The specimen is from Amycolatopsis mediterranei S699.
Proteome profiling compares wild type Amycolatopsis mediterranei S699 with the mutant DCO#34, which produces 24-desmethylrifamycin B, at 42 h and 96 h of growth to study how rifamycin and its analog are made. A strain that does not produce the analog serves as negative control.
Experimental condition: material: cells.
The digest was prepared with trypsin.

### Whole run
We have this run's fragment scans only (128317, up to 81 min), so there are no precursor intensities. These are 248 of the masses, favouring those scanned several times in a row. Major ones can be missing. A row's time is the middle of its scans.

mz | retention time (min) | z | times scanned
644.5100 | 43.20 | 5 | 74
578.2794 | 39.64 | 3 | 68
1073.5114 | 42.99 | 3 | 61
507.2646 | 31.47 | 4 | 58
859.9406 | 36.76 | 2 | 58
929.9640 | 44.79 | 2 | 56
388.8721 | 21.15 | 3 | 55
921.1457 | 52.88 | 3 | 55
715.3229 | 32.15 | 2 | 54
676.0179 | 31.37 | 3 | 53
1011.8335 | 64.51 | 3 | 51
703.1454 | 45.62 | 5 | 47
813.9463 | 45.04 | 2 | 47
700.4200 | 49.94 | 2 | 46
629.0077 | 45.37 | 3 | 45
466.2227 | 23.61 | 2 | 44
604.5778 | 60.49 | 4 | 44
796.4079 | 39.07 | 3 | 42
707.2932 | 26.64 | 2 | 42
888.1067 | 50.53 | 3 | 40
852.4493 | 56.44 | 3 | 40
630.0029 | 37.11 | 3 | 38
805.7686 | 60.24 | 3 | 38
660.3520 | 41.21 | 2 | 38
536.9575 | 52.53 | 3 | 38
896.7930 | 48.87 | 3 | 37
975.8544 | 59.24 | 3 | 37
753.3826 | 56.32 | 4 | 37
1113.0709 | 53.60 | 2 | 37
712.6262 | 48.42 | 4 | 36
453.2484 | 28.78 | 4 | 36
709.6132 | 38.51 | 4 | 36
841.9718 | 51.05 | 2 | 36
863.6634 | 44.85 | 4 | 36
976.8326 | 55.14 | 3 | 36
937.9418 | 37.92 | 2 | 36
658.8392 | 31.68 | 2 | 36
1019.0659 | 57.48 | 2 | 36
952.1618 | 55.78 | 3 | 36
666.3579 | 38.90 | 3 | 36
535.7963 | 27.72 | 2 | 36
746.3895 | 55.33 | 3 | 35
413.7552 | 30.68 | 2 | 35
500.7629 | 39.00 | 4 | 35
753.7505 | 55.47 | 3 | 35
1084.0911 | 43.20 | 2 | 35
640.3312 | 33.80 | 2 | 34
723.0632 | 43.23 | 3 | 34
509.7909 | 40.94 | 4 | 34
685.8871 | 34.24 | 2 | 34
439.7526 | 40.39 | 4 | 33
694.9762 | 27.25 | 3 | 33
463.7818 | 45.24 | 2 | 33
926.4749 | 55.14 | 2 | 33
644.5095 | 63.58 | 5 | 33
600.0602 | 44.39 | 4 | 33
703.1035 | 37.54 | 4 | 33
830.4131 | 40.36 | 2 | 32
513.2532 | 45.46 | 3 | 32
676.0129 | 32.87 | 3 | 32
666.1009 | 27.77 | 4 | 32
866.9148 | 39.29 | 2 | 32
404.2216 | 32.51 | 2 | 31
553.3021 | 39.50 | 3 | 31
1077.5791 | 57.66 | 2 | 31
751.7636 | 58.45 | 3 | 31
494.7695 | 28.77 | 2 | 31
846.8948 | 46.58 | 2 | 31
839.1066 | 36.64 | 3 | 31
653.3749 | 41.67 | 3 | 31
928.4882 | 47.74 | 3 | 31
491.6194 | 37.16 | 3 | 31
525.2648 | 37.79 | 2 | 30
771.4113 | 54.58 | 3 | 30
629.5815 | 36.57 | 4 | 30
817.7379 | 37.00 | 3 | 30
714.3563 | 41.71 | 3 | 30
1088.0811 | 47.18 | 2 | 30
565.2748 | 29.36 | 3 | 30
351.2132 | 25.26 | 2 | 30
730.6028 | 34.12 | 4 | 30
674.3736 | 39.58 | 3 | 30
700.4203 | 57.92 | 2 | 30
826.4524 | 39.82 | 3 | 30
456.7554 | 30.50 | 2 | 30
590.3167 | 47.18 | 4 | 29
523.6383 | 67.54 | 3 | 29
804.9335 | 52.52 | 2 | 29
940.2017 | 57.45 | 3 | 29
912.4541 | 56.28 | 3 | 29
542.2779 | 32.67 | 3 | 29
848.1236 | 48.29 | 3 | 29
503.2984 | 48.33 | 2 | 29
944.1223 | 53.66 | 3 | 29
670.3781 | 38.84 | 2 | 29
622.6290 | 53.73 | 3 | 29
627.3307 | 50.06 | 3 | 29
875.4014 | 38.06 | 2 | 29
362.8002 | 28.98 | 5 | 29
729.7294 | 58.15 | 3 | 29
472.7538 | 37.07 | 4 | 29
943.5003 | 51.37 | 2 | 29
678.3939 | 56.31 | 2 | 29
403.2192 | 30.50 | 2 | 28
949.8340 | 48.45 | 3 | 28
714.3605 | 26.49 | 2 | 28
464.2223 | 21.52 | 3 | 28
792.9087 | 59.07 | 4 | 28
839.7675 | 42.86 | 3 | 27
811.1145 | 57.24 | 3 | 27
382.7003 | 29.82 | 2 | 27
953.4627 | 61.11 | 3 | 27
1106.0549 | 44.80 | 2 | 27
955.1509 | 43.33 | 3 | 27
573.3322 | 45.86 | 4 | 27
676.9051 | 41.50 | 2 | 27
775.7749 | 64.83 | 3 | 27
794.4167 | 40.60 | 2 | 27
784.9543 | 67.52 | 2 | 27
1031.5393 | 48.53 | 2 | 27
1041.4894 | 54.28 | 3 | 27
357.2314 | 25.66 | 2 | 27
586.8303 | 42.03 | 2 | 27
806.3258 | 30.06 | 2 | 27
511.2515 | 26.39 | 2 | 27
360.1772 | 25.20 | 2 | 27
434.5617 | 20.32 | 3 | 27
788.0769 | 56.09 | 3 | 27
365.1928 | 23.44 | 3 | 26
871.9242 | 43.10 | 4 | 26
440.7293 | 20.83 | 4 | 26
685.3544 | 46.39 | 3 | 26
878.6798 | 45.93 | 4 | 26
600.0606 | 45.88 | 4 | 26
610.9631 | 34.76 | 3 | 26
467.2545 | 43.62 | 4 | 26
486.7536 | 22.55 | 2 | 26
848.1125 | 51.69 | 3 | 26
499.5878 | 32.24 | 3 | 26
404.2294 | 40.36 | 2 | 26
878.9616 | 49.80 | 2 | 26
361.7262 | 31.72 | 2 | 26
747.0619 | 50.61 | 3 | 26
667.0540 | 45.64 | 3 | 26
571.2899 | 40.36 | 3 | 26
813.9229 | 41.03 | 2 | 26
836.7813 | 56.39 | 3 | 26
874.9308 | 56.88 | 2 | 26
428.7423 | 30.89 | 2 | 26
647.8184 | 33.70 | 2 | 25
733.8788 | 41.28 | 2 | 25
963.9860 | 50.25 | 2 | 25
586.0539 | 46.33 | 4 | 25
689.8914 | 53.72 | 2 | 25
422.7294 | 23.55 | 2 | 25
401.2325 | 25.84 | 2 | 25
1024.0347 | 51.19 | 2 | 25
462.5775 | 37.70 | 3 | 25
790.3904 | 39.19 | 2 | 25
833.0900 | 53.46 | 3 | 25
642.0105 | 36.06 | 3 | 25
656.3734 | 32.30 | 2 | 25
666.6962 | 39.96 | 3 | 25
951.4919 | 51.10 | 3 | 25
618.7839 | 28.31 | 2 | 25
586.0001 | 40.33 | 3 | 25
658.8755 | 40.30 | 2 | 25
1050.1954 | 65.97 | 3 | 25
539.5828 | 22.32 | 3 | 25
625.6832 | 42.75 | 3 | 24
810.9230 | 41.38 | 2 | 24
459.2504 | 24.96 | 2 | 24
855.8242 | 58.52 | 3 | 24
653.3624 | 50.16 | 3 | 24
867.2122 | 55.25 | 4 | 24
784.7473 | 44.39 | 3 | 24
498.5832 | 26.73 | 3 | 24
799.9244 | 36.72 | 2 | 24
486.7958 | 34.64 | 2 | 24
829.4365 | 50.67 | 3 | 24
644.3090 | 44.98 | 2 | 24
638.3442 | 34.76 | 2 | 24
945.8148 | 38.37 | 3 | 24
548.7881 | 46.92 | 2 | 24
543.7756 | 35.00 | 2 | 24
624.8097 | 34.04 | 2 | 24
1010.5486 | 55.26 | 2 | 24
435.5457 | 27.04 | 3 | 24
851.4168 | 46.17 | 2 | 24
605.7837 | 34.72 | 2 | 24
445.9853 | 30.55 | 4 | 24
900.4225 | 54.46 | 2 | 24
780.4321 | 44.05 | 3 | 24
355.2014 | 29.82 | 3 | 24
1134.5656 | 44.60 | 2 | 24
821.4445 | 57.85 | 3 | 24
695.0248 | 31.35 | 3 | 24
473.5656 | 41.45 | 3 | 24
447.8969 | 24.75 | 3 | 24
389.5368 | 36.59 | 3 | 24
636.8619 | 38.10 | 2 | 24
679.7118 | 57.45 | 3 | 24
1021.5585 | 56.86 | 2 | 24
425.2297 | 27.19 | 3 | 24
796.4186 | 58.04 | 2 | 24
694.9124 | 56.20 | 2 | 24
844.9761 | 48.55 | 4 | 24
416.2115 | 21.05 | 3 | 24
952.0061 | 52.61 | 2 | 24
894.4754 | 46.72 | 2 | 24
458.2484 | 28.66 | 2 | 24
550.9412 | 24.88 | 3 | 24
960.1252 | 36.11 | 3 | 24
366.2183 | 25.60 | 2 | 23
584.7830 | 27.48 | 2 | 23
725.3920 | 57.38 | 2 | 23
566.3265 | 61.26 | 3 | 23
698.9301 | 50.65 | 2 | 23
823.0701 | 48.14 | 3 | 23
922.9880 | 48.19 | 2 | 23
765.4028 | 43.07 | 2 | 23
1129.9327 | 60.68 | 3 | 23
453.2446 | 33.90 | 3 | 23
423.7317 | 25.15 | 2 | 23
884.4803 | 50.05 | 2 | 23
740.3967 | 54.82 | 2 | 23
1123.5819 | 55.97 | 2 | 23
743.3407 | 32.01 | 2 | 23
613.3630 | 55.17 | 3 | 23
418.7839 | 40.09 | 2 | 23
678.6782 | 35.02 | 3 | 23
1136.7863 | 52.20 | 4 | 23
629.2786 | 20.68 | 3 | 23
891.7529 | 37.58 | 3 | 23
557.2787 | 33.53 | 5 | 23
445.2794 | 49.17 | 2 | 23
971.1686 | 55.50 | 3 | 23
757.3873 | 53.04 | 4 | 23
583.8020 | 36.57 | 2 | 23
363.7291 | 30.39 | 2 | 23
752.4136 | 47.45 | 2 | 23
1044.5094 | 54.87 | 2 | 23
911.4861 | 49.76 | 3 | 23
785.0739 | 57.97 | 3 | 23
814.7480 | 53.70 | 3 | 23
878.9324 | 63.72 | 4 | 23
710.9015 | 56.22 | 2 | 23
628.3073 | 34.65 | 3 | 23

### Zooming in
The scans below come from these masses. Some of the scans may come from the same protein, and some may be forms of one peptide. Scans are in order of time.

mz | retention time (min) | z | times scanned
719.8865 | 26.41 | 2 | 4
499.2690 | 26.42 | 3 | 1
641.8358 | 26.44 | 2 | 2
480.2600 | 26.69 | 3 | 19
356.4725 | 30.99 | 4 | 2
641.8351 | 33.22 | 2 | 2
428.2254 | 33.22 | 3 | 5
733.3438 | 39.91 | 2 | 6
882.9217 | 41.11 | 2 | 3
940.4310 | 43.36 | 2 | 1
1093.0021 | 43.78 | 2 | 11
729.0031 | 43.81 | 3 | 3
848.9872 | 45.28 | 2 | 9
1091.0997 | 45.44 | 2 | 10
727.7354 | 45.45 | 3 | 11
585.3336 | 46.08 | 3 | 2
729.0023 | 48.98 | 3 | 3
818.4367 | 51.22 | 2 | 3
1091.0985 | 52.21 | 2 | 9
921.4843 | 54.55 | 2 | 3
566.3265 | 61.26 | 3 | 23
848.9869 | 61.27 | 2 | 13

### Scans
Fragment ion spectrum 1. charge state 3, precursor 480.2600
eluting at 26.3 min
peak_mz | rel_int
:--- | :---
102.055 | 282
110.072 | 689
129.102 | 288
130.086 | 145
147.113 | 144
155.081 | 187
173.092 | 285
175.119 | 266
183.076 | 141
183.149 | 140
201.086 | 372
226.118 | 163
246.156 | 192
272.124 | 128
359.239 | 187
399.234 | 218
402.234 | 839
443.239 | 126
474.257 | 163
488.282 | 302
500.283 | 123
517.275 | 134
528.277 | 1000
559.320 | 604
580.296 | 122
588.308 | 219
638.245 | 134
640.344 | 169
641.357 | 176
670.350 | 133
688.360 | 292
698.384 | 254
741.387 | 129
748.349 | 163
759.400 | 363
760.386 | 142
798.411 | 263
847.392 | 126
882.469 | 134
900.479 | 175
Peptide: RLEELGTTHPGTK, confident, 99%
Source protein: Metal ABC transporter periplasmic protein (RAM_44635, A0A9R0UDR5)
Ion assignments: 102.055 (immonium E), 110.072 (immonium H), 129.102 (y1-18), 130.086 (y1-17), 147.113 (y1), 155.081 (int PG), 399.234 (b3), 402.234 (y4), 474.257 (precursor-18(3+)), 500.283 (a4), 528.277 (b4), 640.344 (y6), 641.357 (b5), 698.384 (b6), 741.387 (y7), 798.411 (y8), 882.469 (b8-18), 900.479 (b8)
Likely interfering peptide: EAAEAELAR/2 at m/z 480.25, with 175.119 (y1), 201.086 (b2), 246.156 (y2), 272.124 (b3), 359.239 (y3), 488.282 (y4), 559.320 (y5), 688.360 (y6), 759.400 (y7)

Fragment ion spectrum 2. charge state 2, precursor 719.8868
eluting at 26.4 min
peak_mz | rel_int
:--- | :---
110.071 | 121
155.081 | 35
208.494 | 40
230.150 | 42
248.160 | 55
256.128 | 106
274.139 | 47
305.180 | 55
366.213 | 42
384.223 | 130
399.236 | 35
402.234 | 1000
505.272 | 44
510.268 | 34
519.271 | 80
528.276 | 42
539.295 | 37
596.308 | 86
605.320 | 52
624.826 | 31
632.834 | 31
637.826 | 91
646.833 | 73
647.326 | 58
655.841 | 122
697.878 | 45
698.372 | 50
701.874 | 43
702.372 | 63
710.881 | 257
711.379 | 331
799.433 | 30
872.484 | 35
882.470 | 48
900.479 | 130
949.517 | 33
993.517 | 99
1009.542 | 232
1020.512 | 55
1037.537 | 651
The same neutral mass as scan 1, at another charge and at about the same time. The peaks in common include that scan's b3, b4, b6, b8 and y4.
Peptide: RLEELGTTHPGTK, confident, 99%
Source protein: Metal ABC transporter periplasmic protein (RAM_44635, A0A9R0UDR5)
Ion assignments: 110.071 (immonium H), 155.081 (int PG), 230.150 (y2-18), 248.160 (y2), 256.128 (int PGT), 305.180 (y3), 384.223 (y4-18), 399.236 (b3), 402.234 (y4), 510.268 (b4-18), 519.271 (b9(2+)), 528.276 (b4), 539.295 (y5), 596.308 (b11(2+)), 632.834 (y12-18(2+)), 637.826 (b12-18(2+)), 646.833 (b12(2+)), 698.372 (b6), 710.881 (precursor-18(2+)), 711.379 (precursor-17(2+)), 799.433 (b7), 872.484 (a8), 882.470 (b8-18), 900.479 (b8), 1009.542 (a9), 1020.512 (b9-17), 1037.537 (b9)

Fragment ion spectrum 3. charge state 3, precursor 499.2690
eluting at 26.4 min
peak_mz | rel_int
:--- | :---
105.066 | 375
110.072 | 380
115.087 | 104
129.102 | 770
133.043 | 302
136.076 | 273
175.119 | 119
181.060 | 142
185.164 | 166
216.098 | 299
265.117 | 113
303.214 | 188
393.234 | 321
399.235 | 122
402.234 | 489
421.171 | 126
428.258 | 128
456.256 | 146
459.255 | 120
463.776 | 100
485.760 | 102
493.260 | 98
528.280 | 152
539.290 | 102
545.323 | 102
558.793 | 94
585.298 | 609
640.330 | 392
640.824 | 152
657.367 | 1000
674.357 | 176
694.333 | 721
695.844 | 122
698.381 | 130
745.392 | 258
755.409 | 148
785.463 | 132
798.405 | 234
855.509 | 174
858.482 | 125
Peptide: RLEE(+57.02)LGTTHPGTK, tentative, 45%; or RLE(+57.02)ELGTTHPGTK, doubtful, 20%; or (+57.02)-RLEELGTTHPGTK, doubtful, 10%; or something else, doubtful, 25%
Source protein: Metal ABC transporter periplasmic protein (RAM_44635, A0A9R0UDR5), if the peptide is right
Ion assignments (best match): 110.072 (immonium H), 129.102 (y1-18), 399.235 (b3), 402.234 (y4), 456.256 (y9(2+)), 493.260 (precursor-18(3+)), 539.290 (y5), 585.298 (b4), 640.330 (y6), 698.381 (b5), 755.409 (b6), 798.405 (y8)

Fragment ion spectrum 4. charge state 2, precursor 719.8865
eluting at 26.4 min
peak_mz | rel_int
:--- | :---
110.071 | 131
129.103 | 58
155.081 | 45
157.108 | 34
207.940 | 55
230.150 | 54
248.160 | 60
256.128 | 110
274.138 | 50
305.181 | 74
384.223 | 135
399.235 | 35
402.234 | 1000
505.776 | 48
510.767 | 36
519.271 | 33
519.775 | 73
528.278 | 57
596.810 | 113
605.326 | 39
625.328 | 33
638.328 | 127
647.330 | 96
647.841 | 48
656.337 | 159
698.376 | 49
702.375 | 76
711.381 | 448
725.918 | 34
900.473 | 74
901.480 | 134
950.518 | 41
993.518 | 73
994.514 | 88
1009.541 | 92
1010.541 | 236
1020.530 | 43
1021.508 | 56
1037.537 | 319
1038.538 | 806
The same neutral mass as scan 1, at another charge and at about the same time. Recurring here: scan 1's b3, b4, b6, b8 and y4.
Peptide: RLEELGTTHPGTK, confident, 99%
Source protein: Metal ABC transporter periplasmic protein (RAM_44635, A0A9R0UDR5)
Ion assignments: 110.071 (immonium H), 129.103 (y1-18), 155.081 (int PG), 230.150 (y2-18), 248.160 (y2), 256.128 (int PGT), 305.181 (y3), 384.223 (y4-18), 399.235 (b3), 402.234 (y4), 519.271 (b9(2+)), 528.278 (b4), 698.376 (b6), 900.473 (b8), 1009.541 (a9), 1037.537 (b9)

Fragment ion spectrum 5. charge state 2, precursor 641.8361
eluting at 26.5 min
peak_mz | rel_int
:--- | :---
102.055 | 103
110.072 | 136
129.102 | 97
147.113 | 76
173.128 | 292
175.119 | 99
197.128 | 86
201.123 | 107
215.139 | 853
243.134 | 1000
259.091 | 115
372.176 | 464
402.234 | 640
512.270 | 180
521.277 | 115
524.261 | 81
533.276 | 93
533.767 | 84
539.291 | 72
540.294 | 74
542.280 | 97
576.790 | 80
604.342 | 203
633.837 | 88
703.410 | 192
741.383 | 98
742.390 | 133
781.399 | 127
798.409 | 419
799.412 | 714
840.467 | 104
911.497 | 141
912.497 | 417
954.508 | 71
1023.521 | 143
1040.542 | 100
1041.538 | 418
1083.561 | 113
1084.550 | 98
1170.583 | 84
Compared with scan 1, the neutral mass is about 156.10 Da lighter. The peaks in common include that scan's y1, y4, y7 and y8. Shifted by that mass: that scan's b3 to 243.134 (b2 here), b4 to 372.176 (b3 here), b6 to 542.280 (b5 here).
Peptide: LEELGTTHPGTK, confident, 99%
Source protein: Metal ABC transporter periplasmic protein (RAM_44635, A0A9R0UDR5)
Ion assignments: 102.055 (immonium E), 110.072 (immonium H), 129.102 (y1-18), 147.113 (y1), 215.139 (a2), 243.134 (b2), 259.091 (int EE), 372.176 (b3), 402.234 (y4), 521.277 (y5-18), 539.291 (y5), 542.280 (b5), 741.383 (y7), 798.409 (y8), 911.497 (y9), 1040.542 (y10)

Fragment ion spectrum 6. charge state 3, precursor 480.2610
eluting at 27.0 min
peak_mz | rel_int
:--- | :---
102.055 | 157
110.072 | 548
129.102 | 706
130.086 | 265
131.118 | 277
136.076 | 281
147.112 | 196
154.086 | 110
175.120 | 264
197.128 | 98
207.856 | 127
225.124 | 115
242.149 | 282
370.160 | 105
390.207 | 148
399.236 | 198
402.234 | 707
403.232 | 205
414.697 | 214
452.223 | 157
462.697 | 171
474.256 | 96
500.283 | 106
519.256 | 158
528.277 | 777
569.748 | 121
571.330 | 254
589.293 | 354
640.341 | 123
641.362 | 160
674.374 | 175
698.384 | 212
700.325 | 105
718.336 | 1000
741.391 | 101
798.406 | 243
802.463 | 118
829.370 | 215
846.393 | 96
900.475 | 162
Same neutral mass as scan 2, in a different charge state. Shared peaks include that scan's b3, b4, b6, b8 and y4.
Peptide: RLEELGTTHPGTK, confident, 99%
Source protein: Metal ABC transporter periplasmic protein (RAM_44635, A0A9R0UDR5)
Ion assignments: 102.055 (immonium E), 110.072 (immonium H), 129.102 (y1-18), 130.086 (y1-17), 147.112 (y1), 399.236 (b3), 402.234 (y4), 474.256 (precursor-18(3+)), 500.283 (a4), 528.277 (b4), 640.341 (y6), 641.362 (b5), 698.384 (b6), 741.391 (y7), 798.406 (y8), 900.475 (b8)

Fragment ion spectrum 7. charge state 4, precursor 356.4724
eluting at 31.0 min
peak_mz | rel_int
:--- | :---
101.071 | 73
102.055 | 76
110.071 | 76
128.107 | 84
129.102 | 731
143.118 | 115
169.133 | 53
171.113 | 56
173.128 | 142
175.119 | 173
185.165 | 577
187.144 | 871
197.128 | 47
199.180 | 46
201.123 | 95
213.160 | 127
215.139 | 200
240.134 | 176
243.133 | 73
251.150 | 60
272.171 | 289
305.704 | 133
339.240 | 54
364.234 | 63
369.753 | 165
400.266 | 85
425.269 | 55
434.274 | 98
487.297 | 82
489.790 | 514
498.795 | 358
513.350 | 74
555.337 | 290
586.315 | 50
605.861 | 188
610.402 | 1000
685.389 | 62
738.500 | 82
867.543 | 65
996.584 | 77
Peptide: LVTIEEKPLKPR, confident, 99%
Source protein: Glucose-1-phosphate thymidylyltransferase (RAM_02950, A0A9R0NR76)
Ion assignments: 102.055 (immonium E), 173.128 (int VT-28), 175.119 (y1), 185.165 (a2), 187.144 (int TI-28), 197.128 (int TI-18), 201.123 (int VT), 213.160 (b2), 215.139 (int TI), 243.133 (int IE), 272.171 (y2), 305.704 (y5(2+)), 339.240 (int KPL), 369.753 (y6(2+)), 400.266 (y3), 425.269 (y7-18(2+)), 434.274 (y7(2+)), 489.790 (y8-18(2+)), 498.795 (y8(2+)), 513.350 (y4), 555.337 (y9(2+)), 605.861 (y10(2+)), 610.402 (y5), 738.500 (y6), 867.543 (y7), 996.584 (y8)

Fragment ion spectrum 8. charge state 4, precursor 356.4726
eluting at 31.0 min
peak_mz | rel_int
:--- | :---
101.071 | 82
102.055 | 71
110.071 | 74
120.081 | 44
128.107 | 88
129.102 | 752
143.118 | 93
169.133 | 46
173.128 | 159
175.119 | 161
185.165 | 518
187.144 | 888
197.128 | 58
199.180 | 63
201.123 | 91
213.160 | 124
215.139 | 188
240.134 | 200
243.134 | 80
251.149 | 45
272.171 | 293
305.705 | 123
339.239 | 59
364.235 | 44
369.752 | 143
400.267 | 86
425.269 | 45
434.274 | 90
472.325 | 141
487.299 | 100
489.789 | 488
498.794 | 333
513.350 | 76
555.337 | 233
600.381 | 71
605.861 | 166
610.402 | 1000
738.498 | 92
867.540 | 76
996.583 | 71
Same precursor as scan 7 and at about the same time. Recurring here: that scan's y6, y6(2+), y7, y7(2+), y8, y8(2+), y9(2+) and y10(2+).
Peptide: LVTIEEKPLKPR, confident, 99%
Source protein: Glucose-1-phosphate thymidylyltransferase (RAM_02950, A0A9R0NR76)
Ion assignments: 102.055 (immonium E), 173.128 (int VT-28), 175.119 (y1), 185.165 (a2), 187.144 (int TI-28), 197.128 (int TI-18), 201.123 (int VT), 213.160 (b2), 215.139 (int TI), 243.134 (int IE), 272.171 (y2), 305.705 (y5(2+)), 339.239 (int KPL), 369.752 (y6(2+)), 400.267 (y3), 425.269 (y7-18(2+)), 434.274 (y7(2+)), 489.789 (y8-18(2+)), 498.794 (y8(2+)), 513.350 (y4), 555.337 (y9(2+)), 605.861 (y10(2+)), 610.402 (y5), 738.498 (y6), 867.540 (y7), 996.583 (y8)

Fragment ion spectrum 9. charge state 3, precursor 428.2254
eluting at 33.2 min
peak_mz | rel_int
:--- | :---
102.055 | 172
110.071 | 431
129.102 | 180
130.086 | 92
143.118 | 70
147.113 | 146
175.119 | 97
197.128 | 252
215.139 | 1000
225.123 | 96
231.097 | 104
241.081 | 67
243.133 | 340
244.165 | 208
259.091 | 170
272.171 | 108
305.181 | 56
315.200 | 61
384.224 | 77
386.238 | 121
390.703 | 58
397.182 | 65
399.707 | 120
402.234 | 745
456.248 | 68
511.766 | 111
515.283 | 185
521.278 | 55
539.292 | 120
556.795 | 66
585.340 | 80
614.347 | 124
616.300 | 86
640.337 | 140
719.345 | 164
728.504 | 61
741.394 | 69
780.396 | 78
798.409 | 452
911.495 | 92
Same neutral mass as scan 5, at another charge, but 7 min later. Shared peaks include scan 5's b2, y1, y4, y5, y7, y8 and y9.
Peptide: LEELGTTHPGTK, confident, 99%
Source protein: Metal ABC transporter periplasmic protein (RAM_44635, A0A9R0UDR5)
Ion assignments: 102.055 (immonium E), 110.071 (immonium H), 129.102 (y1-18), 130.086 (y1-17), 147.113 (y1), 215.139 (a2), 225.123 (b2-18), 231.097 (int EE-28), 241.081 (int EE-18), 243.133 (b2), 259.091 (int EE), 305.181 (y3), 384.224 (y4-18), 390.703 (y8-18(2+)), 397.182 (int GTTH), 399.707 (y8(2+)), 402.234 (y4), 456.248 (y9(2+)), 511.766 (y10-18(2+)), 521.278 (y5-18), 539.292 (y5), 640.337 (y6), 741.394 (y7), 780.396 (y8-18), 798.409 (y8), 911.495 (y9)
Likely interfering peptide: ELVEAAPK/2 at m/z 428.74, with 244.165 (y2), 315.200 (y3), 386.238 (y4), 515.283 (y5), 614.347 (y6)

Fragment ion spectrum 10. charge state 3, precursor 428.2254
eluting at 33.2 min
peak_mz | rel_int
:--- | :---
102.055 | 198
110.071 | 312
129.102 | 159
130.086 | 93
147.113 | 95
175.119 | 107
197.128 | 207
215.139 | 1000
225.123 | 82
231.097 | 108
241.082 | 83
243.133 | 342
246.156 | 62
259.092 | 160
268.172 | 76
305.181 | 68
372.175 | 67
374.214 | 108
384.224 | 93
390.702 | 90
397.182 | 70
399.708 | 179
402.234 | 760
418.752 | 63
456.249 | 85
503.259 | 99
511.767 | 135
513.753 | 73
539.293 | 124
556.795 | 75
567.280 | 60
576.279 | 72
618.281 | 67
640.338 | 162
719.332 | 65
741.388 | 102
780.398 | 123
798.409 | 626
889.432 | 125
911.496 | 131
Same precursor as scan 9 and at about the same time. Shared peaks include that scan's y4, y5, y6, y7, y8, y8(2+), y9 and y9(2+).
Peptide: LEELGTTHPGTK, confident, 99%
Source protein: Metal ABC transporter periplasmic protein (RAM_44635, A0A9R0UDR5)
Ion assignments: 102.055 (immonium E), 110.071 (immonium H), 129.102 (y1-18), 130.086 (y1-17), 147.113 (y1), 215.139 (a2), 225.123 (b2-18), 231.097 (int EE-28), 241.082 (int EE-18), 243.133 (b2), 259.092 (int EE), 305.181 (y3), 372.175 (b3), 384.224 (y4-18), 390.702 (y8-18(2+)), 397.182 (int GTTH), 399.708 (y8(2+)), 402.234 (y4), 456.249 (y9(2+)), 511.767 (y10-18(2+)), 539.293 (y5), 640.338 (y6), 741.388 (y7), 780.398 (y8-18), 798.409 (y8), 911.496 (y9)

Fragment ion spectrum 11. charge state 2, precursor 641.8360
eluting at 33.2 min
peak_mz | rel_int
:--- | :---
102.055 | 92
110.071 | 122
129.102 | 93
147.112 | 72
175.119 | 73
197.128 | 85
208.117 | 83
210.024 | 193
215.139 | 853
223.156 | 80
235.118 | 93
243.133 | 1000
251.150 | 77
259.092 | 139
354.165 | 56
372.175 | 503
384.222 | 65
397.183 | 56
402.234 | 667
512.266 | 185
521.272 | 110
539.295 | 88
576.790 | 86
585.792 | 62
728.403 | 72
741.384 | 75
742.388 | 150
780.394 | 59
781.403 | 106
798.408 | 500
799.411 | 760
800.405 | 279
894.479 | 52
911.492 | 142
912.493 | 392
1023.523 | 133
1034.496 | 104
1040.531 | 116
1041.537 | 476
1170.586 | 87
Same precursor as scan 5, but 7 min later. Recurring here: scan 5's b3, y1, y4, y5, y7, y8, y9 and y10.
Peptide: LEELGTTHPGTK, confident, 99%
Source protein: Metal ABC transporter periplasmic protein (RAM_44635, A0A9R0UDR5)
Ion assignments: 102.055 (immonium E), 110.071 (immonium H), 129.102 (y1-18), 147.112 (y1), 215.139 (a2), 235.118 (int HP), 243.133 (b2), 259.092 (int EE), 354.165 (b3-18), 372.175 (b3), 384.222 (y4-18), 397.183 (int GTTH), 402.234 (y4), 539.295 (y5), 741.384 (y7), 780.394 (y8-18), 798.408 (y8), 911.492 (y9), 1040.531 (y10)

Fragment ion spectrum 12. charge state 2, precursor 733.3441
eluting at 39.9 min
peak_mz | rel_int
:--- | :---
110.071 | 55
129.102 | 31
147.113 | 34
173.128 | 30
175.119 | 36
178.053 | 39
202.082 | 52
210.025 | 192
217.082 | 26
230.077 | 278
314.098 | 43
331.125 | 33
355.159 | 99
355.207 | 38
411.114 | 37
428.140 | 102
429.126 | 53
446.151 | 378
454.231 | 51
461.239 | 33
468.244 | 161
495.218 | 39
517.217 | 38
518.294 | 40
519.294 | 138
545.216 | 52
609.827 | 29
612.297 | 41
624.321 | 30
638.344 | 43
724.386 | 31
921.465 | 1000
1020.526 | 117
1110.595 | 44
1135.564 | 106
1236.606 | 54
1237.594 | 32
Peptide: NDTDVPADAVSAYK, confident, 99%
Source protein: Metal ABC transporter periplasmic protein (RAM_44635, A0A9R0UDR5)
Ion assignments: 129.102 (y1-18), 147.113 (y1), 202.082 (a2), 217.082 (int DT), 230.077 (b2), 314.098 (b3-17), 331.125 (b3), 355.159 (int PADA), 428.140 (b4-18), 429.126 (b4-17), 446.151 (b4), 454.231 (int PADAV), 461.239 (y9(2+)), 468.244 (y4), 545.216 (b5), 638.344 (y6), 921.465 (y9), 1020.526 (y10), 1135.564 (y11), 1236.606 (y12)

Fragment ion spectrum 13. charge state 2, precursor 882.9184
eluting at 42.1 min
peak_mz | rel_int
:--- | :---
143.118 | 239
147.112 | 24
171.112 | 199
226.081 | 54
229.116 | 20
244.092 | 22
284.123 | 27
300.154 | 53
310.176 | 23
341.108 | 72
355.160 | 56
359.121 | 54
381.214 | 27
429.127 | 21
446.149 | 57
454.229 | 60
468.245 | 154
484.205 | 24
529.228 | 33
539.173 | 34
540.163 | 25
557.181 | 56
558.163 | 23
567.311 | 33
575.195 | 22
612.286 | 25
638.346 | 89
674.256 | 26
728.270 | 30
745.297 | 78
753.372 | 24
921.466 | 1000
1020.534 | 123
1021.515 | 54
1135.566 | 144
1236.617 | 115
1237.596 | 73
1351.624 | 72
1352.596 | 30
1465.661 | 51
Compared with scan 12, this peptide measures about 299.15 Da heavier. Recurring here: scan 12's y1, y4, y6, y9, y10, y11 and y12. Shifted by that mass: scan 12's b2 to 529.228 (b5 here), b4 to 745.297 (b7 here).
Peptide: AVENDTDVPADAVSAYK, confident, 99%
Source protein: Metal ABC transporter periplasmic protein (RAM_44635, A0A9R0UDR5)
Ion assignments: 143.118 (a2), 147.112 (y1), 171.112 (b2), 226.081 (int EN-18), 229.116 (int VE), 244.092 (int EN), 284.123 (int PAD), 300.154 (b3), 310.176 (y2), 341.108 (int END-18), 355.160 (int PADA), 359.121 (int END), 381.214 (y3), 446.149 (int NDTD), 454.229 (int PADAV), 468.245 (y4), 529.228 (b5), 567.311 (y5), 638.346 (y6), 728.270 (b7-17), 745.297 (b7), 753.372 (y7), 921.466 (y9), 1020.534 (y10), 1135.566 (y11), 1236.617 (y12), 1351.624 (y13), 1465.661 (y14)

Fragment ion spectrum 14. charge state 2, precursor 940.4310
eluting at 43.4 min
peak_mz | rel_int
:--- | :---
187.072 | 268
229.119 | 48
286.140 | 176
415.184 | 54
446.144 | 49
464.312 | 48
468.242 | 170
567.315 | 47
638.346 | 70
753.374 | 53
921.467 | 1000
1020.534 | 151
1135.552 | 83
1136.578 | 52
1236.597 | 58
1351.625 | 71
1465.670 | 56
Compared with scan 13, this peptide measures about 115.03 Da heavier. Recurring here: that scan's y6, y7, y9, y10, y11, y12, y13 and y14. Shifted by that mass: scan 13's b2 to 286.140 (b3 here), b3 to 415.184 (b4 here).
Peptide: DAVENDTDVPADAVSAYK, confident, 99%
Source protein: Metal ABC transporter periplasmic protein (RAM_44635, A0A9R0UDR5)
Ion assignments: 187.072 (b2), 229.119 (int VE), 286.140 (b3), 415.184 (b4), 468.242 (y4), 567.315 (y5), 638.346 (y6), 753.374 (y7), 921.467 (y9), 1020.534 (y10), 1135.552 (y11), 1236.597 (y12), 1351.625 (y13), 1465.670 (y14)

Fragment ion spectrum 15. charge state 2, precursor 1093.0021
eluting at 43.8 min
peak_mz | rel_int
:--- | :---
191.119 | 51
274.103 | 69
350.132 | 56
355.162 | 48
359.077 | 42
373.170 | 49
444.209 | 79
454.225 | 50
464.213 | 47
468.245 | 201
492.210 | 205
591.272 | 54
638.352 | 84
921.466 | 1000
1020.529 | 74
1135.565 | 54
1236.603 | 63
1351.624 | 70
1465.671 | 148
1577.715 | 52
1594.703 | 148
Compared with scan 14, the neutral mass is about 305.14 Da heavier. The peaks in common include scan 14's y4, y6, y9, y10, y11, y12, y13 and y14. Moved by the same mass: scan 14's b2 to 492.210 (b5 here), b3 to 591.272 (b6 here).
Peptide: AFSDAVENDTDVPADAVSAYK, confident, 99%
Source protein: Metal ABC transporter periplasmic protein (RAM_44635, A0A9R0UDR5)
Ion assignments: 191.119 (a2), 274.103 (int SDA), 350.132 (int FSD), 373.170 (int SDAV), 454.225 (int PADAV), 464.213 (a5), 468.245 (y4), 492.210 (b5), 591.272 (b6), 638.352 (y6), 921.466 (y9), 1020.529 (y10), 1135.565 (y11), 1236.603 (y12), 1351.624 (y13), 1465.671 (y14), 1577.715 (y15-17), 1594.703 (y15)

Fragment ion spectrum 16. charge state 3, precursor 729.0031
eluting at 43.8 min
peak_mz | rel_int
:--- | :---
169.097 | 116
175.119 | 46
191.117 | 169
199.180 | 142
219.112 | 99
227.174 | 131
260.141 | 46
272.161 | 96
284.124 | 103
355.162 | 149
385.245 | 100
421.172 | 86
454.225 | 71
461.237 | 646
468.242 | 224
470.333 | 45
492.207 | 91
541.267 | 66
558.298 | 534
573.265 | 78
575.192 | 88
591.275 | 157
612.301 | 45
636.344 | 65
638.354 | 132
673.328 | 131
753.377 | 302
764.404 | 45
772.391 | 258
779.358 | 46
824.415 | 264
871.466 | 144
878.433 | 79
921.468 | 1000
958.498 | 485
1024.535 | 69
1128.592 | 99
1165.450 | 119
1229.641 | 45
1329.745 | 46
Same neutral mass as scan 15, in a different charge state and at about the same time. Shared peaks include scan 15's b5, b6, y4, y6 and y9.
Peptide: AFSDAVENDTDVPADAVSAYK, confident, 99%
Source protein: Metal ABC transporter periplasmic protein (RAM_44635, A0A9R0UDR5)
Ion assignments: 169.097 (int PA), 191.117 (a2), 219.112 (b2), 284.124 (int PAD), 355.162 (int PADA), 421.172 (b4), 461.237 (y9(2+)), 468.242 (y4), 492.207 (b5), 573.265 (b6-18), 591.275 (b6), 638.354 (y6), 753.377 (y7), 824.415 (y8), 921.468 (y9), 1165.450 (b11)
Likely interfering peptide: LLTGISVVDPASQR/2 at m/z 728.41, with 175.119 (y1), 227.174 (b2), 385.245 (b4), 558.298 (y5), 673.328 (y6), 772.391 (y7), 871.466 (y8), 958.498 (y9), 1128.592 (y11), 1229.641 (y12)

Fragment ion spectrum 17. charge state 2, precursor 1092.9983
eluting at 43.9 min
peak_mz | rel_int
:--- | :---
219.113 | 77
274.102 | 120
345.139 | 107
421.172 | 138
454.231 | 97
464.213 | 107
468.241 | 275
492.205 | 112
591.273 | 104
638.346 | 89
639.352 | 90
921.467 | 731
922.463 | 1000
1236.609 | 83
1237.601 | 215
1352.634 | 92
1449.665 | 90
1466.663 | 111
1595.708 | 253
Same neutral mass as scan 16, in a different charge state and at about the same time. Shared peaks include that scan's b2, b4, b5, b6, y4, y6 and y9.
Peptide: AFSDAVENDTDVPADAVSAYK, fairly confident, 90%
Source protein: Metal ABC transporter periplasmic protein (RAM_44635, A0A9R0UDR5)
Ion assignments: 219.113 (b2), 274.102 (int SDA), 421.172 (b4), 454.231 (int PADAV), 464.213 (a5), 468.241 (y4), 492.205 (b5), 591.273 (b6), 638.346 (y6), 921.467 (y9), 1236.609 (y12)

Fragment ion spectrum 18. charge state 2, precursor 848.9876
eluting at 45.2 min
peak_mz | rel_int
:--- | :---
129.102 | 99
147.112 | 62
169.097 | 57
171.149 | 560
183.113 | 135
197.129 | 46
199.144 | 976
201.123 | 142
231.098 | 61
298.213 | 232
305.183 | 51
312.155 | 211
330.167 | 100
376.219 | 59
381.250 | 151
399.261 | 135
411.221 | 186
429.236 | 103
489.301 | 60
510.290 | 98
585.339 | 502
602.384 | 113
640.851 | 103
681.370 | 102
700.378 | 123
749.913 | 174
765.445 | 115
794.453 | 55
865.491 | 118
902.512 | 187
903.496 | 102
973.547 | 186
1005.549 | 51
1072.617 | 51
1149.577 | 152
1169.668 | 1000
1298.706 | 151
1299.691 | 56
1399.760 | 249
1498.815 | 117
Peptide: VVVTEPVAHYLLASAK, confident, 99%
Source protein: Metal ABC transporter periplasmic protein (RAM_44635, A0A9R0UDR5)
Ion assignments: 129.102 (y1-18), 147.112 (y1), 171.149 (a2), 197.129 (int PV), 199.144 (b2), 201.123 (y2-17), 231.098 (int TE), 298.213 (b3), 305.183 (y3), 312.155 (int VTE-18), 330.167 (int VTE), 376.219 (y4), 381.250 (b4-18), 399.261 (b4), 429.236 (int VVTE), 489.301 (y5), 510.290 (b5-18), 585.339 (y11(2+)), 602.384 (y6), 640.851 (y12-18(2+)), 681.370 (int PVAHYL), 700.378 (y13(2+)), 749.913 (y14(2+)), 765.445 (y7), 902.512 (y8), 973.547 (y9), 1072.617 (y10), 1169.668 (y11), 1298.706 (y12), 1399.760 (y13), 1498.815 (y14)

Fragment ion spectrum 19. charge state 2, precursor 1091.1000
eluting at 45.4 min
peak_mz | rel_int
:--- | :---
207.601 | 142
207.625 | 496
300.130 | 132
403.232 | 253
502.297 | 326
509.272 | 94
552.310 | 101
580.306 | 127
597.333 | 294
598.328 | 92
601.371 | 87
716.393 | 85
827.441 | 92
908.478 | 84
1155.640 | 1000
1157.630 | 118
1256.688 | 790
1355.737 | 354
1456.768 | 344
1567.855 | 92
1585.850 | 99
Peptide: ALINNAQTVTPLTQDVVGQAK, fairly confident, 90%
Source protein: Metal ABC transporter periplasmic protein (RAM_44635, A0A9R0UDR5)
Ion assignments: 300.130 (int NNA), 403.232 (y4), 502.297 (y5), 509.272 (b5-17), 580.306 (b6-17), 597.333 (b6), 601.371 (y6), 716.393 (y7), 827.441 (y8-17), 908.478 (b9-17), 1155.640 (y11), 1256.688 (y12), 1355.737 (y13), 1567.855 (y15-17)

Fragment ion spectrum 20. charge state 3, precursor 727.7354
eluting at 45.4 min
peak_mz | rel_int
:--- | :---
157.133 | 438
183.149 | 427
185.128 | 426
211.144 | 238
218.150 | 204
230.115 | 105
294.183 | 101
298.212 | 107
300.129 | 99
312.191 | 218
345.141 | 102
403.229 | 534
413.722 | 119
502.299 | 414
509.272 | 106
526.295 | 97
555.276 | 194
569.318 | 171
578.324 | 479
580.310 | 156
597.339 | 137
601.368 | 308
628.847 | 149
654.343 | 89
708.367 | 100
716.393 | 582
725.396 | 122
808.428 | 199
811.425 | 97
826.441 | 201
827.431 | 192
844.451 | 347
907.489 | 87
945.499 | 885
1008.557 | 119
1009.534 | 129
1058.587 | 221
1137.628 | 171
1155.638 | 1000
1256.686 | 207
Same neutral mass as scan 19, at another charge and at about the same time. Shared peaks include that scan's b6, y4, y5, y6, y7, y11 and y12.
Peptide: ALINNAQTVTPLTQDVVGQAK, confident, 99%
Source protein: Metal ABC transporter periplasmic protein (RAM_44635, A0A9R0UDR5)
Ion assignments: 157.133 (a2), 183.149 (int PL-28), 185.128 (b2), 211.144 (int PL), 218.150 (y2), 230.115 (int QT), 294.183 (int TPL-18), 298.212 (b3), 300.129 (int NNA), 312.191 (int TPL), 345.141 (int TQD), 403.229 (y4), 413.722 (y8-18(2+)), 502.299 (y5), 509.272 (b5-17), 526.295 (b5), 555.276 (int PLTQD), 569.318 (y11-18(2+)), 578.324 (y11(2+)), 580.310 (b6-17), 597.339 (b6), 601.368 (y6), 628.847 (y12(2+)), 654.343 (int PLTQDV), 708.367 (b7-17), 716.393 (y7), 725.396 (b7), 808.428 (b8-18), 826.441 (b8), 827.431 (y8-17), 844.451 (y8), 945.499 (y9), 1008.557 (b10-18), 1009.534 (b10-17), 1058.587 (y10), 1137.628 (y11-18), 1155.638 (y11), 1256.686 (y12)

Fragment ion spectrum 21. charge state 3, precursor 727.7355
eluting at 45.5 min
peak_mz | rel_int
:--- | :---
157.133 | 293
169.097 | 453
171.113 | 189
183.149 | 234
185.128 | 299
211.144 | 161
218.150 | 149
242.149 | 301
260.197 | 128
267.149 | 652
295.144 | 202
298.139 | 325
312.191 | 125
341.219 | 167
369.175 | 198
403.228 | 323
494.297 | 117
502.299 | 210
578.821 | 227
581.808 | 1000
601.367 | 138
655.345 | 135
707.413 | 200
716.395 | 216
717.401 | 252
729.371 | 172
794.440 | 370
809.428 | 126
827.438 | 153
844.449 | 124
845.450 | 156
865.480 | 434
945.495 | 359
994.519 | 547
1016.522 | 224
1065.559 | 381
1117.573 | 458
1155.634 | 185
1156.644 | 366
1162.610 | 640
Same precursor as scan 20 and at about the same time. Shared peaks include that scan's y2, y4, y5, y6, y7, y8, y9 and y11.
Peptide: ALINNAQTVTPLTQDVVGQAK, fairly confident, 90%
Source protein: Metal ABC transporter periplasmic protein (RAM_44635, A0A9R0UDR5)
Ion assignments: 157.133 (a2), 185.128 (b2), 218.150 (y2), 312.191 (int TPL), 341.219 (int LIN), 403.228 (y4), 502.299 (y5), 601.367 (y6), 716.395 (y7), 844.449 (y8), 945.495 (y9), 1155.634 (y11)

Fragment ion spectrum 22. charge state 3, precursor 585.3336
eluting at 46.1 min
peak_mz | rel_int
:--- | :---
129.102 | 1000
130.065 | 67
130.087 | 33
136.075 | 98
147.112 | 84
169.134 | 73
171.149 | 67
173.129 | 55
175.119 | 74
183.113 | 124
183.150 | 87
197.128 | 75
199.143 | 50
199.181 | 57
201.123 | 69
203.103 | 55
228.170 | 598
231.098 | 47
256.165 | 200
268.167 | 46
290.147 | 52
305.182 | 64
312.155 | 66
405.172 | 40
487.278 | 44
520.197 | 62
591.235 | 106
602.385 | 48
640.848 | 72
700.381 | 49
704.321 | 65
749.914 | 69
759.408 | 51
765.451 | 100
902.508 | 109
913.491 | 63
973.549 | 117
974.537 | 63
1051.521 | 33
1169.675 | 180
Against scan 18, the neutral mass is about 57.02 Da heavier. The peaks in common include that scan's y3, y6, y7, y8, y9, y11, y13(2+) and y14(2+). Shifted by that mass: that scan's b2 to 256.165.
Peptide: (+57.02)-VVVTEPVAHYLLASAK, leaning, 70%; or something else, doubtful, 30%
Source protein: Metal ABC transporter periplasmic protein (RAM_44635, A0A9R0UDR5), if the peptide is right
Ion assignments: 129.102 (a1), 130.087 (y1-17), 136.075 (immonium Y), 147.112 (y1), 169.134 (int PV-28), 171.149 (int VV-28), 197.128 (int PV), 199.143 (int VV), 201.123 (y2-17), 203.103 (int TE-28), 228.170 (a2), 231.098 (int TE), 256.165 (b2), 268.167 (int PVA), 305.182 (y3), 487.278 (y9(2+)), 602.385 (y6), 640.848 (y12-18(2+)), 700.381 (y13(2+)), 749.914 (y14(2+)), 765.451 (y7), 902.508 (y8), 973.549 (y9), 1169.675 (y11)

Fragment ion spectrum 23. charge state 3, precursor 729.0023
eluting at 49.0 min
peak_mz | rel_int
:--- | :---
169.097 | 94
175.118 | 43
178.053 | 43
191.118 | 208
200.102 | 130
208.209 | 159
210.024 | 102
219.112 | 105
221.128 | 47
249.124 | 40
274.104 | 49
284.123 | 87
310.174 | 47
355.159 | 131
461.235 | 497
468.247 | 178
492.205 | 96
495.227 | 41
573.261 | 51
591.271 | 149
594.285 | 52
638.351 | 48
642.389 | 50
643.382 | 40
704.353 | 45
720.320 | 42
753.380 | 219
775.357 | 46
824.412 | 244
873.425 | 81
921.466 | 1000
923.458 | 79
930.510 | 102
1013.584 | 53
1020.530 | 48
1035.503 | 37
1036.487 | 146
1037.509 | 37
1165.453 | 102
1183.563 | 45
Same precursor as scan 16, but 5 min later. Recurring here: that scan's b6, b11, y4, y6, y7, y8, y9 and y9(2+).
Peptide: AFSDAVENDTDVPADAVSAYK, confident, 99%
Source protein: Metal ABC transporter periplasmic protein (RAM_44635, A0A9R0UDR5)
Ion assignments: 169.097 (int PA), 191.118 (a2), 219.112 (b2), 274.104 (int SDA), 284.123 (int PAD), 310.174 (y2), 355.159 (int PADA), 461.235 (y9(2+)), 468.247 (y4), 492.205 (b5), 573.261 (b6-18), 591.271 (b6), 638.351 (y6), 720.320 (b7), 753.380 (y7), 824.412 (y8), 921.466 (y9), 1020.530 (y10), 1165.453 (b11)

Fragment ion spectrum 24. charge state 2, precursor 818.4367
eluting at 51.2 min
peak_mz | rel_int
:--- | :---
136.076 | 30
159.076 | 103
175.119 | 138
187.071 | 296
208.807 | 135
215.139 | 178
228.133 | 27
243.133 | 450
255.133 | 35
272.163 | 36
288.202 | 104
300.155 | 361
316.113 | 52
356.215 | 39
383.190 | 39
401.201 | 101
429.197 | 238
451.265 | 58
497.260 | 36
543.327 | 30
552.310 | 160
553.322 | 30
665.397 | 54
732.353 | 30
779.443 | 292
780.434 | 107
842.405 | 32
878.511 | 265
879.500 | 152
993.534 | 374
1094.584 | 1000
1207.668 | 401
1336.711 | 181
Peptide: GELEITDVNLTYLR, confident, 99%
Source protein: Glucose-1-phosphate thymidylyltransferase (RAM_02950, A0A9R0NR76)
Ion assignments: 136.076 (immonium Y), 159.076 (a2), 175.119 (y1), 187.071 (b2), 215.139 (int IT), 228.133 (int NL), 243.133 (int EL), 272.163 (a3), 288.202 (y2), 300.155 (b3), 356.215 (int LEI), 401.201 (a4), 429.197 (b4), 451.265 (y3), 552.310 (y4), 665.397 (y5), 779.443 (y6), 878.511 (y7), 993.534 (y8), 1094.584 (y9), 1207.668 (y10), 1336.711 (y11)

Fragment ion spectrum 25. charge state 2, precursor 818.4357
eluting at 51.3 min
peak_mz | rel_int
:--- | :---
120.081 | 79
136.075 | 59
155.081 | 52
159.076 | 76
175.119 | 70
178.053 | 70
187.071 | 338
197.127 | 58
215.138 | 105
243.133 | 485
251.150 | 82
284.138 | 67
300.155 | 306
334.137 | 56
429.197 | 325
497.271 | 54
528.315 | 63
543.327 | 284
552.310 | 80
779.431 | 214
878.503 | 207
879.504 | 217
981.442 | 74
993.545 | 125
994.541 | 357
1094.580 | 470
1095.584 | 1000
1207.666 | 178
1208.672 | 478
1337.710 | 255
Same precursor as scan 24 and at about the same time. Recurring here: that scan's b4, y1, y4, y6, y7, y8, y9 and y10.
Peptide: GELEITDVNLTYLR, confident, 99%
Source protein: Glucose-1-phosphate thymidylyltransferase (RAM_02950, A0A9R0NR76)
Ion assignments: 136.075 (immonium Y), 159.076 (a2), 175.119 (y1), 187.071 (b2), 300.155 (b3), 429.197 (b4), 497.271 (y8(2+)), 552.310 (y4), 779.431 (y6), 878.503 (y7), 879.504 (y7 13C), 993.545 (y8), 1094.580 (y9), 1207.666 (y10)

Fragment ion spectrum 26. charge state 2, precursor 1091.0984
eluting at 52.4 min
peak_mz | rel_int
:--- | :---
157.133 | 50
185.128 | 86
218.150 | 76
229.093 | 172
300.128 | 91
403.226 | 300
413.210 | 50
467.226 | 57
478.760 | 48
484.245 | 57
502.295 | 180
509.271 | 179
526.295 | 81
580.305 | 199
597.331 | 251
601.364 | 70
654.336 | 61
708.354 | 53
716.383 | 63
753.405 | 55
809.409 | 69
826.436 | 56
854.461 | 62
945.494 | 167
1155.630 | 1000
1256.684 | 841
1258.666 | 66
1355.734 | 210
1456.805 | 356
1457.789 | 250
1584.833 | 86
Same neutral mass as scan 20, at another charge, but 7 min later. The peaks in common include scan 20's y2, y4, y5, y6, y7, y9, y11 and y12.
Peptide: ALINNAQTVTPLTQDVVGQAK, confident, 99%
Source protein: Metal ABC transporter periplasmic protein (RAM_44635, A0A9R0UDR5)
Ion assignments: 157.133 (a2), 185.128 (b2), 218.150 (y2), 229.093 (int NN), 300.128 (int NNA), 403.226 (y4), 413.210 (int INNA), 502.295 (y5), 509.271 (b5-17), 526.295 (b5), 580.305 (b6-17), 597.331 (b6), 601.364 (y6), 708.354 (b7-17), 716.383 (y7), 809.409 (b8-17), 826.436 (b8), 945.494 (y9), 1155.630 (y11), 1256.684 (y12), 1355.734 (y13), 1456.805 (y14), 1584.833 (y15)

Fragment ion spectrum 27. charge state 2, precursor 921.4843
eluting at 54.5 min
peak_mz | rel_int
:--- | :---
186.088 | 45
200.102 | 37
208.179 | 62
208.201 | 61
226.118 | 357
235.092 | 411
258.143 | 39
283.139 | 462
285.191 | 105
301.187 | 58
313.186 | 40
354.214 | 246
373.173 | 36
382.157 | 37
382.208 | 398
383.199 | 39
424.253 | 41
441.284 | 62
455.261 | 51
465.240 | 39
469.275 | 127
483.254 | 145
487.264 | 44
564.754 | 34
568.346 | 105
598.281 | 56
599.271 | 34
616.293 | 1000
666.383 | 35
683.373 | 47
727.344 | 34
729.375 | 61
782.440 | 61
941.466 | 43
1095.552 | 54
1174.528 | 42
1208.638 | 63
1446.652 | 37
Peptide: AAGIGVVDVTETLPQGVTD, fairly confident, 90%
Source protein: Metal ABC transporter periplasmic protein (RAM_44635, A0A9R0UDR5)
Ion assignments: 186.088 (int QG), 200.102 (b3), 226.118 (int PQ), 235.092 (y2), 258.143 (int GVT), 283.139 (int PQG), 285.191 (a4), 313.186 (b4), 373.173 (y4-18), 382.208 (int PQGV), 441.284 (a6), 469.275 (b6), 483.254 (int PQGVT), 568.346 (b7), 598.281 (y6-18), 599.271 (y6-17), 616.293 (y6), 683.373 (b8), 729.375 (y7), 782.440 (b9), 941.466 (y9-18), 1208.638 (b13-18)

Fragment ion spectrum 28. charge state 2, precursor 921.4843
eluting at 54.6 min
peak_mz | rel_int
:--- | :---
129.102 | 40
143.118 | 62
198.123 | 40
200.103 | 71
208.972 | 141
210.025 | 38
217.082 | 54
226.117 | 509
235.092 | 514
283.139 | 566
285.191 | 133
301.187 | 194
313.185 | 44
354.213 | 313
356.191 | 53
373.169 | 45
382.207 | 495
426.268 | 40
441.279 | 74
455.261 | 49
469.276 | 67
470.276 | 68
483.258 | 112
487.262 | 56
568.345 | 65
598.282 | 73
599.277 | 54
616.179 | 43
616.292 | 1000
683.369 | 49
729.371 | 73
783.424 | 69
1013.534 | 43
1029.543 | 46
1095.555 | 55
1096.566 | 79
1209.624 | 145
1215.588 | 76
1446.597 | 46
Same precursor as scan 27 and at about the same time. The peaks in common include scan 27's b3, b4, b6, b7, b8, y2, y6 and y7.
Peptide: AAGIGVVDVTETLPQGVTD, fairly confident, 90%
Source protein: Metal ABC transporter periplasmic protein (RAM_44635, A0A9R0UDR5)
Ion assignments: 200.103 (b3), 217.082 (y2-18), 235.092 (y2), 283.139 (int PQG), 285.191 (a4), 313.185 (b4), 373.169 (y4-18), 382.207 (int PQGV), 441.279 (a6), 469.276 (b6), 483.258 (int PQGVT), 568.345 (b7), 598.282 (y6-18), 616.292 (y6), 683.369 (b8), 729.371 (y7), 1095.555 (b12-18)

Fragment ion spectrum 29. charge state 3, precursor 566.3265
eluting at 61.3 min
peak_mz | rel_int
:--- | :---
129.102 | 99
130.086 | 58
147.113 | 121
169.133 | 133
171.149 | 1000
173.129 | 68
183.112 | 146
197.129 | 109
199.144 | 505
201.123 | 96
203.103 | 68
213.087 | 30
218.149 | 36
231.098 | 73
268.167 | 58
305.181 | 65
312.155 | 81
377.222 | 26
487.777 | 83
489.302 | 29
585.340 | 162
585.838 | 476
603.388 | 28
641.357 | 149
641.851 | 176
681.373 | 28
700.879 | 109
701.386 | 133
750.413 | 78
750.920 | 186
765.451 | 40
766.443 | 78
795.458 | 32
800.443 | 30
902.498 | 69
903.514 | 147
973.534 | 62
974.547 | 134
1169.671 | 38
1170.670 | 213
The same neutral mass as scan 18, at another charge, but 16 min later. The peaks in common include scan 18's y1, y3, y5, y7, y8, y9, y11 and y11(2+).
Peptide: VVVTEPVAHYLLASAK, confident, 99%
Source protein: Metal ABC transporter periplasmic protein (RAM_44635, A0A9R0UDR5)
Ion assignments: 129.102 (y1-18), 130.086 (y1-17), 147.113 (y1), 169.133 (int PV-28), 171.149 (a2), 197.129 (int PV), 199.144 (b2), 201.123 (y2-17), 203.103 (int TE-28), 213.087 (int TE-18), 218.149 (y2), 231.098 (int TE), 268.167 (int PVA), 305.181 (y3), 489.302 (y5), 585.340 (y11(2+)), 681.373 (int PVAHYL), 765.451 (y7), 795.458 (b8), 902.498 (y8), 973.534 (y9), 1169.671 (y11)

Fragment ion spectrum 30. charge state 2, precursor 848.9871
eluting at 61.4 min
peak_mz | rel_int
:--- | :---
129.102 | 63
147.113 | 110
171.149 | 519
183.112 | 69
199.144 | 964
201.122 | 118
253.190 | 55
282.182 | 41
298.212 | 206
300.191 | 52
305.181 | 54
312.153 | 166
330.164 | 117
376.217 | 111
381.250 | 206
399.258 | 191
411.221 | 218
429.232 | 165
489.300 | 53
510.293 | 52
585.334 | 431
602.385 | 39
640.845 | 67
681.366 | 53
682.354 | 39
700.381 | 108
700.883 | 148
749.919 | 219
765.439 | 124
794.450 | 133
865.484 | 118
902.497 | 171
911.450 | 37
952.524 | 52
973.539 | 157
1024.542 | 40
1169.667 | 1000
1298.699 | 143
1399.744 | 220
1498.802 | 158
The same precursor as scan 18, but 16 min later. The peaks in common include that scan's y9, y11, y11(2+), y12, y13, y13(2+), y14 and y14(2+).
Peptide: VVVTEPVAHYLLASAK, confident, 99%
Source protein: Metal ABC transporter periplasmic protein (RAM_44635, A0A9R0UDR5)
Ion assignments: 129.102 (y1-18), 147.113 (y1), 171.149 (a2), 199.144 (b2), 201.122 (y2-17), 282.182 (int VVT-18), 298.212 (b3), 300.191 (int VVT), 305.181 (y3), 312.153 (int VTE-18), 330.164 (int VTE), 376.217 (y4), 381.250 (b4-18), 399.258 (b4), 429.232 (int VVTE), 489.300 (y5), 510.293 (b5-18), 585.334 (y11(2+)), 602.385 (y6), 640.845 (y12-18(2+)), 681.366 (int PVAHYL), 700.381 (y13(2+)), 700.883 (y13(2+) 13C), 749.919 (y14(2+)), 765.439 (y7), 902.497 (y8), 973.539 (y9), 1169.667 (y11), 1298.699 (y12), 1399.744 (y13), 1498.802 (y14)

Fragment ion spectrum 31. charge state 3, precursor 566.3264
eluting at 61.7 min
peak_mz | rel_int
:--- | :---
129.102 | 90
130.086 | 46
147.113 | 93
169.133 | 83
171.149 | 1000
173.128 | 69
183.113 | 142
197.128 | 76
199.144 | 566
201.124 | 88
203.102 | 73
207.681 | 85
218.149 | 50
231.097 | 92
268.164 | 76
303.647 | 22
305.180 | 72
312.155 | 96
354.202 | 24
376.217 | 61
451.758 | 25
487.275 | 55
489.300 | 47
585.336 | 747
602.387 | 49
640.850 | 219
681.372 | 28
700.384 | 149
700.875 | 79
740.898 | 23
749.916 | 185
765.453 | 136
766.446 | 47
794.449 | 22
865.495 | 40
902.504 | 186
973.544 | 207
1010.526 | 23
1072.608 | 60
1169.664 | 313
Same precursor as scan 29 and at about the same time. Recurring here: that scan's y2, y3, y5, y7, y8, y9, y11 and y11(2+).
Peptide: VVVTEPVAHYLLASAK, confident, 99%
Source protein: Metal ABC transporter periplasmic protein (RAM_44635, A0A9R0UDR5)
Ion assignments: 129.102 (y1-18), 130.086 (y1-17), 147.113 (y1), 169.133 (int PV-28), 171.149 (a2), 197.128 (int PV), 199.144 (b2), 201.124 (y2-17), 203.102 (int TE-28), 218.149 (y2), 231.097 (int TE), 268.164 (int PVA), 305.180 (y3), 376.217 (y4), 451.758 (y8(2+)), 487.275 (y9(2+)), 489.300 (y5), 585.336 (y11(2+)), 602.387 (y6), 640.850 (y12-18(2+)), 681.372 (int PVAHYL), 700.384 (y13(2+)), 740.898 (y14-18(2+)), 749.916 (y14(2+)), 765.453 (y7), 902.504 (y8), 973.544 (y9), 1072.608 (y10), 1169.664 (y11)

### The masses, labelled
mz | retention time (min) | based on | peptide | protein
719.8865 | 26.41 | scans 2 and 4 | RLEELGTTHPGTK | Metal ABC transporter periplasmic protein (A0A9R0UDR5)
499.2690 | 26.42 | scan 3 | RLEE(+57.02)LGTTHPGTK (only a guess) | Metal ABC transporter periplasmic protein (A0A9R0UDR5), if the peptide is right
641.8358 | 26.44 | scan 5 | LEELGTTHPGTK | Metal ABC transporter periplasmic protein (A0A9R0UDR5)
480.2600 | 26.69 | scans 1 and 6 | RLEELGTTHPGTK | Metal ABC transporter periplasmic protein (A0A9R0UDR5)
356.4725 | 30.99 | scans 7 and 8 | LVTIEEKPLKPR | Glucose-1-phosphate thymidylyltransferase (A0A9R0NR76)
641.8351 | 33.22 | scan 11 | LEELGTTHPGTK | Metal ABC transporter periplasmic protein (A0A9R0UDR5)
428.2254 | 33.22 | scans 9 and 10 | LEELGTTHPGTK | Metal ABC transporter periplasmic protein (A0A9R0UDR5)
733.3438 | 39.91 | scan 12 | NDTDVPADAVSAYK | Metal ABC transporter periplasmic protein (A0A9R0UDR5)
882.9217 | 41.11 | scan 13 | AVENDTDVPADAVSAYK | Metal ABC transporter periplasmic protein (A0A9R0UDR5)
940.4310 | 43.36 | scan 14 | DAVENDTDVPADAVSAYK | Metal ABC transporter periplasmic protein (A0A9R0UDR5)
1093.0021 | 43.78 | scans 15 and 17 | AFSDAVENDTDVPADAVSAYK | Metal ABC transporter periplasmic protein (A0A9R0UDR5)
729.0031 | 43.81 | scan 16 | AFSDAVENDTDVPADAVSAYK | Metal ABC transporter periplasmic protein (A0A9R0UDR5)
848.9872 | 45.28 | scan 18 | VVVTEPVAHYLLASAK | Metal ABC transporter periplasmic protein (A0A9R0UDR5)
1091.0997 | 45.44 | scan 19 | ALINNAQTVTPLTQDVVGQAK | Metal ABC transporter periplasmic protein (A0A9R0UDR5)
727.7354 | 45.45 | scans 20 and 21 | ALINNAQTVTPLTQDVVGQAK | Metal ABC transporter periplasmic protein (A0A9R0UDR5)
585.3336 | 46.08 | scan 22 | (+57.02)-VVVTEPVAHYLLASAK (uncertain) | Metal ABC transporter periplasmic protein (A0A9R0UDR5), if the peptide is right
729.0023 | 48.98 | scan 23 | AFSDAVENDTDVPADAVSAYK | Metal ABC transporter periplasmic protein (A0A9R0UDR5)
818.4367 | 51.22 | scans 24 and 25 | GELEITDVNLTYLR | Glucose-1-phosphate thymidylyltransferase (A0A9R0NR76)
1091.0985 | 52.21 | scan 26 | ALINNAQTVTPLTQDVVGQAK | Metal ABC transporter periplasmic protein (A0A9R0UDR5)
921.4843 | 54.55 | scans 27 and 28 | AAGIGVVDVTETLPQGVTD | Metal ABC transporter periplasmic protein (A0A9R0UDR5)
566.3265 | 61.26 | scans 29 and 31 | VVVTEPVAHYLLASAK | Metal ABC transporter periplasmic protein (A0A9R0UDR5)
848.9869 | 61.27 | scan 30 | VVVTEPVAHYLLASAK | Metal ABC transporter periplasmic protein (A0A9R0UDR5)

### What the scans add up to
- Scans 1, 2, 4, 5, 6, 9, 10, 11, 12, 13, 14, 15, 16, 17, 18, 19, 20, 21, 23, 26, 27, 28, 29, 30 and 31: 9 peptides of Metal ABC transporter periplasmic protein (RAM_44635, A0A9R0UDR5). These scans cover residues 182-210, 218-238 and 248-287 of its 304 residues. Scans 3 and 22 may belong here too.
- Scans 7, 8, 24 and 25: 2 peptides of Glucose-1-phosphate thymidylyltransferase (RAM_02950, A0A9R0NR76). These scans cover residues 154-165 and 193-206 of its 293 residues.